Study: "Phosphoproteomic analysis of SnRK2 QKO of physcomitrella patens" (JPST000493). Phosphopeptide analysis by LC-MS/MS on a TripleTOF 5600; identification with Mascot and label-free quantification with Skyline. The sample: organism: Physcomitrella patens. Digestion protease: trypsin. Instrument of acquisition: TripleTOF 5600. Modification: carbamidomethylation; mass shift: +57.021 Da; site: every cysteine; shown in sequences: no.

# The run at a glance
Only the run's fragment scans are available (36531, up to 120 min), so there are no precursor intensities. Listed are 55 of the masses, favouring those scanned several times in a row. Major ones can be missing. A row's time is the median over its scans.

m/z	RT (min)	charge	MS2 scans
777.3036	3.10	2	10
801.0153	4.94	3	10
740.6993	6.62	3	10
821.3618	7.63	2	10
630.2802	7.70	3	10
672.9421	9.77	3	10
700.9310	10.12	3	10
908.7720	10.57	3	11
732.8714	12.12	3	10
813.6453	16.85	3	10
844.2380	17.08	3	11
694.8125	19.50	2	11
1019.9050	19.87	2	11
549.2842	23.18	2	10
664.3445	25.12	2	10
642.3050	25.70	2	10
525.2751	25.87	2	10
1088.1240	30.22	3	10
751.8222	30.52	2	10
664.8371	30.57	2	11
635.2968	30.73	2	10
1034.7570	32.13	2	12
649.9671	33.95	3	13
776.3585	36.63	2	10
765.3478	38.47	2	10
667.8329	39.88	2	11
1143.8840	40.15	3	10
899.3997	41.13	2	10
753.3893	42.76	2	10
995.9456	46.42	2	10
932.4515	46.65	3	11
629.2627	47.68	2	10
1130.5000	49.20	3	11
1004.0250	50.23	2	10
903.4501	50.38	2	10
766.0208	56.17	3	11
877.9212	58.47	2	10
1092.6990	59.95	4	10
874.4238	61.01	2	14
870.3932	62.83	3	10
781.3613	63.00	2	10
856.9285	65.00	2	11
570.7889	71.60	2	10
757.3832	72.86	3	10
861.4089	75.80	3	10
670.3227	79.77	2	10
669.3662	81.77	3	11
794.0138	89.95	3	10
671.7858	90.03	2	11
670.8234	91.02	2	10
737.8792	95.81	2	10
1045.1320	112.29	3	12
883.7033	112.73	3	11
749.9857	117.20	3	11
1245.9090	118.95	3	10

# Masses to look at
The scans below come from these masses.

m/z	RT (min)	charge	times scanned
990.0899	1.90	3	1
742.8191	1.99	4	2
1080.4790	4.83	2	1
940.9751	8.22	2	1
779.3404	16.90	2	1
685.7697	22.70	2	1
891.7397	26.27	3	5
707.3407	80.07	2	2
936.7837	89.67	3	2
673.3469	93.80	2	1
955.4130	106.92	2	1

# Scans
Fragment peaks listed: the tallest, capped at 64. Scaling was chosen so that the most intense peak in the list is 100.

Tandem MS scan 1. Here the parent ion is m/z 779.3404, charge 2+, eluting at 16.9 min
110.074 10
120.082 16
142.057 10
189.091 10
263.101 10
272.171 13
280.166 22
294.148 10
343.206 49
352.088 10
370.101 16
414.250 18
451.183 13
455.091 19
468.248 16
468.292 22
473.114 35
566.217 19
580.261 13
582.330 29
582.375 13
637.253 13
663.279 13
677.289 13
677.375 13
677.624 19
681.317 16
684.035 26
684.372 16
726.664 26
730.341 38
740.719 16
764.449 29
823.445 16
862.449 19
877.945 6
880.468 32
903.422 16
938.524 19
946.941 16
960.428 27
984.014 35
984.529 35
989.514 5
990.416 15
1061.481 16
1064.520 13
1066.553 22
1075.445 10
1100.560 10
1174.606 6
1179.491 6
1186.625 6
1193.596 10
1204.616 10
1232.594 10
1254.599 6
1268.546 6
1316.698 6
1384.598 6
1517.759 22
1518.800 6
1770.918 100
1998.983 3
Candidate sequences:
#1 FDSFT[+79.9663]GPGSPAAPAR, probability 55%
#2 FDSFTGPGS[+79.9663]PAAPAR, probability 40%
Ion assignments for the leading candidate: y3 = 343.21 | precursor-H3PO4++ = 730.34 | y10 = 880.47 | y6 = 582.33 | y10-H2O = 862.45 | y4 = 414.25 | immonium F = 120.08 | y5-NH3 = 468.25 | y9 = 823.45 | y11 = 1061.48 | b6-H3PO4 = 637.25 | b2 = 263.10

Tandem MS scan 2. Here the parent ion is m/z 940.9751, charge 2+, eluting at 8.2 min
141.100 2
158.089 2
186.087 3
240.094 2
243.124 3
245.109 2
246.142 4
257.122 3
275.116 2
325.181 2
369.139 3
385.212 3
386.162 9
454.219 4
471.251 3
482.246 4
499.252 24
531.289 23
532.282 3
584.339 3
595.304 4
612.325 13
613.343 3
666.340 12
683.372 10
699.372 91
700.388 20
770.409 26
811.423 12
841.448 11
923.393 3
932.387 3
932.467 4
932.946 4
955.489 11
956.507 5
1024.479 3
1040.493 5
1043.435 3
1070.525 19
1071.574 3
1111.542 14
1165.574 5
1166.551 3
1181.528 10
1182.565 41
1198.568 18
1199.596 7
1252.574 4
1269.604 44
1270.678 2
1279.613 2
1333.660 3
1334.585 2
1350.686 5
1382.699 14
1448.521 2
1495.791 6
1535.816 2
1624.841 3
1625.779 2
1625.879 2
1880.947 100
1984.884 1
Candidate sequences:
#1 NAAELIAQDNAAPAPSTAR, probability 99%
Ion assignments: y7 = 699.37 | y13 = 1269.60 | b12 = 1182.57 | y8 = 770.41 | b5 = 499.25 | y5 = 531.29 | y11 = 1070.53 | y12 = 1198.57 | y14 = 1382.70 | b11 = 1111.54 | b6 = 612.33 | b8 = 811.42 | b7-NH3 = 666.34 | y9 = 841.45 | y10 = 955.49 | b7 = 683.37 | y12-NH3 = 1181.53 | b4 = 386.16 | y15 = 1495.79 | b10 = 1040.49 | b14 = 1350.69 | b6-NH3 = 595.30 | precursor-NH3++ = 932.47 | y13-NH3 = 1252.57 | a5 = 471.25 | b2 = 186.09 | b3 = 257.12 | b4-NH3 = 369.14 | a6 = 584.34 | b14-NH3 = 1333.66 | y16 = 1624.84 | b13 = 1279.61 | a2 = 158.09 | b3-NH3 = 240.09

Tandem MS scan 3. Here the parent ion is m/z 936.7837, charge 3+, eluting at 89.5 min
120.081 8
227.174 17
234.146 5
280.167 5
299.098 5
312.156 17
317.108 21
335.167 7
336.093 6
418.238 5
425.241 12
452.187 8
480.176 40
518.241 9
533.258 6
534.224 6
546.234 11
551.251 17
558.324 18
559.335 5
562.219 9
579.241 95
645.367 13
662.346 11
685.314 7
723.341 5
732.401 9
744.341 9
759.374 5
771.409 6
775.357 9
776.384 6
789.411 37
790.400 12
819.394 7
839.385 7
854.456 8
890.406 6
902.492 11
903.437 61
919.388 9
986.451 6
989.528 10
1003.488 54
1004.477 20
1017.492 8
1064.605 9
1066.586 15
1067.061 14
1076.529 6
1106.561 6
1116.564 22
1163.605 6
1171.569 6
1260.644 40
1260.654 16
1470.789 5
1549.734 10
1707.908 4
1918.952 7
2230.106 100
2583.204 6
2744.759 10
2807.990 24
Candidate sequences:
#1 NSDYVPVDLPAS[+79.9663]PLPSSSLGSSPNLSK, probability 99%
Ion assignments: y22 = 2230.11 | b5 = 579.24 | y18++ = 903.44 | b9 = 1003.49 | b4 = 480.18 | y13 = 1260.64 | y8 = 789.41 | b3 = 317.11 | y5 = 558.32 | int PVD = 312.16 | a5 = 551.25 | y22-H3PO4++ = 1066.59 | y6 = 645.37 | int PVDL = 425.24 | int PAS[+79.9663]PL = 546.23 | y9 = 902.49 | y10 = 989.53 | b7 = 775.36 | b5-NH3 = 562.22 | y7 = 732.40 | y18-H3PO4++ = 854.46 | y20++ = 1017.49 | y16++ = 819.39 | y19 = 1918.95 | b9-NH3 = 986.45 | int PAS[+79.9663] = 336.09 | y8-H2O = 771.41 | b8 = 890.41 | y12 = 1163.61 | b11 = 1171.57 | y22-H2O++ = 1106.56 | y2 = 234.15 | b3-H2O = 299.10 | y15 = 1470.79 | y18-H3PO4 = 1707.91

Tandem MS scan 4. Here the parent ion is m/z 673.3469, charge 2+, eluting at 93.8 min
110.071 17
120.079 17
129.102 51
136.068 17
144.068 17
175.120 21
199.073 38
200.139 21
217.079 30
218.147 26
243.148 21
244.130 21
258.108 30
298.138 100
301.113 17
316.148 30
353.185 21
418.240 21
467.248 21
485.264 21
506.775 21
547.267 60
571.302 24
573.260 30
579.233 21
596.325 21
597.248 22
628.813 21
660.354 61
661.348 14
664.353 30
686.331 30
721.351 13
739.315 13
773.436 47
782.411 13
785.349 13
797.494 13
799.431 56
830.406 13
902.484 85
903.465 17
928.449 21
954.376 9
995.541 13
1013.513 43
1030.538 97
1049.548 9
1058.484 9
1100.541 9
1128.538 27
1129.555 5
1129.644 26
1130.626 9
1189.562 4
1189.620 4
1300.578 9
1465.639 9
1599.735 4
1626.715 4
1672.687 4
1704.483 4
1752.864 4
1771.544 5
Candidate sequences:
#1 DTVQELLEEAKA, probability 99%
Ion assignments: b3-H2O = 298.14 | y9 = 1030.54 | y8 = 902.48 | y6 = 660.35 | y5 = 547.27 | b7 = 799.43 | y7 = 773.44 | y9-NH3 = 1013.51 | b2-H2O = 199.07 | b2 = 217.08 | int QE = 258.11 | b3 = 316.15 | b5 = 573.26 | precursor-H2O++ = 664.35 | b6 = 686.33 | b10 = 1128.54 | y2 = 218.15 | y2-H2O = 200.14 | y9-H2O++ = 506.78 | b11++ = 628.81 | b8 = 928.45 | a10 = 1100.54

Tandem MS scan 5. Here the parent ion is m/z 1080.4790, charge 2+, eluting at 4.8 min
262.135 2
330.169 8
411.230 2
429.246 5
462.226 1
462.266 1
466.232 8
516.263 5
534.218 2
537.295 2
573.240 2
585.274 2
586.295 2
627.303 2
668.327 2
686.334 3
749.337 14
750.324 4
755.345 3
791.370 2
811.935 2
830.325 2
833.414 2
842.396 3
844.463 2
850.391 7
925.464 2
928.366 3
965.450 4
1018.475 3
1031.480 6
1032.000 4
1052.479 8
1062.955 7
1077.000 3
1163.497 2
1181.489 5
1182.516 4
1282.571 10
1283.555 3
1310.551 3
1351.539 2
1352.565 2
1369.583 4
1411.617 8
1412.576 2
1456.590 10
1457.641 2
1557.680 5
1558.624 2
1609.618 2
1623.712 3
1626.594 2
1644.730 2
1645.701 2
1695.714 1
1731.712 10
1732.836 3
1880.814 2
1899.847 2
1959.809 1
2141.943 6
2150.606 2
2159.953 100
Candidate sequences:
#1 SLEVSSTSSTESDTPDAGFDK, probability 99%
Ion assignments: y7 = 749.34 | y14 = 1456.59 | y17 = 1731.71 | b3 = 330.17 | y4 = 466.23 | b14 = 1411.62 | y8 = 850.39 | y11 = 1181.49 | y15 = 1557.68 | b5 = 516.26 | y13 = 1369.58 | b16 = 1623.71 | b7-H2O = 686.33 | b13 = 1310.55 | y2 = 262.14 | b4-H2O = 411.23 | b8 = 791.37 | y11-H2O = 1163.50 | y13-H2O = 1351.54 | y13-NH3 = 1352.57 | b19-H2O = 1880.81 | y19 = 1959.81

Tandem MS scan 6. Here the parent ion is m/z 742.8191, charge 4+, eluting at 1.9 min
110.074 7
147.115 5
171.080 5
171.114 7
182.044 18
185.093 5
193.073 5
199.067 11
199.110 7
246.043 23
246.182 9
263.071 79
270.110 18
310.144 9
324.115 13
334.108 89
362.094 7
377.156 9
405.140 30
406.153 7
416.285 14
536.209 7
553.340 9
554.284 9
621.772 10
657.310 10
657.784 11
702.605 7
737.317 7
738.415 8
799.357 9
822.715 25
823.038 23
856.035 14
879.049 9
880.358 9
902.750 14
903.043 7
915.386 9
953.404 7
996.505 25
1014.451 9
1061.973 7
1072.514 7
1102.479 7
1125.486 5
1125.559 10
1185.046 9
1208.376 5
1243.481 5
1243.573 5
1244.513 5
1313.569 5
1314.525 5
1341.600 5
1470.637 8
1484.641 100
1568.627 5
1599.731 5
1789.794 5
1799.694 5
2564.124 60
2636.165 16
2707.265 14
Candidate sequences:
#1 DM[+15.9949]AAPTESEARDES[+79.9663]ASVEEENAHAVVK, probability 25%
#2 DM[+15.9949]AAPTES[+79.9663]EARDESASVEEENAHAVVK, probability 25%
#3 DM[+15.9949]AAPTESEARDESAS[+79.9663]VEEENAHAVVK, probability 25%
#4 DM[+15.9949]AAPT[+79.9663]ESEARDESASVEEENAHAVVK, probability 15%
Ion assignments for the leading candidate: precursor++ = 1484.64 | b3 = 334.11 | b2 = 263.07 | y23 = 2564.12 | b4 = 405.14 | y9 = 996.51 | y22+++ = 823.04 | b3-CH4SO = 270.11 | y4 = 416.29 | y25+++ = 902.75 | y10 = 1125.56 | y2 = 246.18 | y5 = 553.34 | y10-H2O++ = 554.28 | y24+++ = 879.05 | y22-H3PO4++ = 1185.05 | y7 = 738.42 | immonium H = 110.07 | int AV = 171.11 | int PT = 199.11 | y1 = 147.12

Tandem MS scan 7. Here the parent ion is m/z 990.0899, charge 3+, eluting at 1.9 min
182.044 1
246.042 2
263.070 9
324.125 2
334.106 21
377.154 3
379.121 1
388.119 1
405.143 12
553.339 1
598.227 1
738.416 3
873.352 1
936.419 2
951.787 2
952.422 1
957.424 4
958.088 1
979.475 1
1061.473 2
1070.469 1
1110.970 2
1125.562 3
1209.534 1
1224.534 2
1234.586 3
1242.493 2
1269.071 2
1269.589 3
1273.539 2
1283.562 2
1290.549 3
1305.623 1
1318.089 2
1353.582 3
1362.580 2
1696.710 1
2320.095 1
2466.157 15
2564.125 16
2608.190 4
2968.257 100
Candidate sequences:
#1 DM[+15.9949]AAPTESEARDES[+79.9663]ASVEEENAHAVVK, probability 30%
#2 DM[+15.9949]AAPTESEARDESAS[+79.9663]VEEENAHAVVK, probability 25%
#3 DM[+15.9949]AAPTES[+79.9663]EARDESASVEEENAHAVVK, probability 15%
#4 DM[+15.9949]AAPT[+79.9663]ESEARDESASVEEENAHAVVK, probability 15%
Ion assignments for the leading candidate: precursor = 2968.26 | b3 = 334.11 | y23 = 2564.13 | y23-H3PO4 = 2466.16 | b4 = 405.14 | b2 = 263.07 | precursor-H3PO4+++ = 957.42 | y25-H3PO4 = 2608.19 | y10 = 1125.56 | y7 = 738.42 | b12 = 1290.55 | y25++ = 1353.58 | y24-H3PO4++ = 1269.07 | y23-H2O++ = 1273.54 | y24++ = 1318.09 | b26-H3PO4++ = 1362.58 | y5 = 553.34 | b17-H3PO4++ = 873.35 | y9-NH3 = 979.48

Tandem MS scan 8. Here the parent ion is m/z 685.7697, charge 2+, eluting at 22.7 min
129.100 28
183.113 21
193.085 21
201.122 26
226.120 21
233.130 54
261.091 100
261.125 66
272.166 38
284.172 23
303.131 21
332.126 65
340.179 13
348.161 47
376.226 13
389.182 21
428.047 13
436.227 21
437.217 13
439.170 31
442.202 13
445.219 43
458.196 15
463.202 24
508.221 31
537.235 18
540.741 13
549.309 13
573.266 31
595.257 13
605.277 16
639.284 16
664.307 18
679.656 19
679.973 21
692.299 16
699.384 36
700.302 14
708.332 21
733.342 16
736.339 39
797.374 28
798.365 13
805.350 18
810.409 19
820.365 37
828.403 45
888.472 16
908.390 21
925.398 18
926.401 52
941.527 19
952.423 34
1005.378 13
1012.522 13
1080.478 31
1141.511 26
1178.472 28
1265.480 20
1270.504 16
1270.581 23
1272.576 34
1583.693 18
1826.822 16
Candidate sequences:
#1 M[+15.9949]LSPQYS[+79.9663]FQSS, probability 95%
Ion assignments: b2 = 261.13 | a2 = 233.13 | b3 = 348.16 | b4 = 445.22 | b6 = 736.34 | b8-H3PO4 = 952.42 | b5 = 573.27 | b9-H3PO4 = 1080.48 | b9 = 1178.47 | y2 = 193.09 | y3-H2O = 303.13 | int PQY = 389.18 | b10 = 1265.48 | y5-H3PO4 = 537.24 | b7-H3PO4 = 805.35 | y8-H3PO4 = 925.40 | y6-H3PO4 = 700.30 | y8-H2O = 1005.38

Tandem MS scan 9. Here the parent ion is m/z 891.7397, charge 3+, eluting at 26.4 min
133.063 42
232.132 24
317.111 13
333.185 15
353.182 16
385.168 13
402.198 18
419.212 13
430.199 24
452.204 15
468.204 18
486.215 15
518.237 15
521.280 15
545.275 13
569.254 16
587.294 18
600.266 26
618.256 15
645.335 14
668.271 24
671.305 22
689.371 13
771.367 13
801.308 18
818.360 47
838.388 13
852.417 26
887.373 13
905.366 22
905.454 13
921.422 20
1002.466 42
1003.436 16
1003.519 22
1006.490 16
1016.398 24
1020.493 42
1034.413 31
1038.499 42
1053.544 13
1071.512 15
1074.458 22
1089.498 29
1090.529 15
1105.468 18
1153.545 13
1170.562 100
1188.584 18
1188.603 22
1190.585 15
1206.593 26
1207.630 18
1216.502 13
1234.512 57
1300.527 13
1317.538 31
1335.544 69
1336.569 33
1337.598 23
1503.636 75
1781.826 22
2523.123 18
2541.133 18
Candidate sequences:
#1 DSNLSTAESEAETPAPAPSPASETTVN, probability 90%
Ion assignments: y12 = 1170.56 | b15 = 1503.64 | b13 = 1335.54 | b12 = 1234.51 | b8 = 818.36 | y10 = 1002.47 | y1 = 133.06 | b10 = 1034.41 | b13-H2O = 1317.54 | b6-H2O = 600.27 | b4 = 430.20 | b10-H2O = 1016.40 | y2 = 232.13 | b7-H2O = 671.31 | a4 = 402.20 | b11 = 1105.47 | b26 = 2541.13 | b26-H2O = 2523.12 | int PAPS = 353.18 | b9-H2O = 887.37 | b3 = 317.11 | y12-NH3 = 1153.55 | b12-H2O = 1216.50

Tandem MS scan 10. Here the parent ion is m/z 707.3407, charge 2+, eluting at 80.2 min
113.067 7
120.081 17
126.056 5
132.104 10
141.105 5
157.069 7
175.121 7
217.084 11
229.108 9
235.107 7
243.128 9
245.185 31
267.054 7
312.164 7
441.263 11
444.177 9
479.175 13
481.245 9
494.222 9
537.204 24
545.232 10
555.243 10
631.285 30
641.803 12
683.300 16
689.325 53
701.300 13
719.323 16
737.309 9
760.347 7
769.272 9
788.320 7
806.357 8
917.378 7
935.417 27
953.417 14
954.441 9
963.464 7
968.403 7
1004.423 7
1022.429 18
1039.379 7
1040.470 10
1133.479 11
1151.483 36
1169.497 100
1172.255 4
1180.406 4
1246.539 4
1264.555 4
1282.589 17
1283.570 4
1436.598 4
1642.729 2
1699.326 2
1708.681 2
Candidate sequences:
#1 LGTESSGSSFSEIL, probability 90%
Ion assignments: b12 = 1169.50 | b12-H2O = 1151.48 | y2 = 245.19 | b10-H2O = 935.42 | b11-H2O = 1022.43 | immonium F = 120.08 | b13 = 1282.59 | b8 = 719.32 | b10 = 953.42 | b8-H2O = 701.30 | int ES = 217.08 | y1 = 132.10 | b11 = 1040.47 | b9 = 806.36 | int SF = 235.11 | b13-H2O = 1264.56

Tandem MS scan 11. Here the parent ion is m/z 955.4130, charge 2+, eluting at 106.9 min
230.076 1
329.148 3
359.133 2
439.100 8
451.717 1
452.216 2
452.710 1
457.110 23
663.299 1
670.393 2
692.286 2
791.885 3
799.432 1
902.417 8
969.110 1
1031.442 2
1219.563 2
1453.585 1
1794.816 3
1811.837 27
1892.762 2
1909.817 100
Candidate sequences:
#1 NDVVES[+79.9663]EEEEPEIRR, probability 90%
Ion assignments: precursor = 1909.82 | b3 = 329.15 | y13-H3PO4++ = 791.89 | y5 = 670.39 | b2 = 230.08 | y6 = 799.43

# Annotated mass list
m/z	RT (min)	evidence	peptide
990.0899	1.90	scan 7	DM[+15.9949]AAPTESEARDES[+79.9663]ASVEEENAHAVVK (site uncertain)
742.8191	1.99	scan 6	DM[+15.9949]AAPTESEARDES[+79.9663]ASVEEENAHAVVK (site uncertain)
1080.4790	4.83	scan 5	SLEVSSTSSTESDTPDAGFDK
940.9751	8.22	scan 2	NAAELIAQDNAAPAPSTAR
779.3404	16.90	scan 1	FDSFT[+79.9663]GPGSPAAPAR (site uncertain)
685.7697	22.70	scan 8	M[+15.9949]LSPQYS[+79.9663]FQSS
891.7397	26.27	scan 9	DSNLSTAESEAETPAPAPSPASETTVN
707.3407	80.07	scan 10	LGTESSGSSFSEIL
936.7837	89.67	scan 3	NSDYVPVDLPAS[+79.9663]PLPSSSLGSSPNLSK
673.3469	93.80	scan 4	DTVQELLEEAKA
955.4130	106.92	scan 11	NDVVES[+79.9663]EEEEPEIRR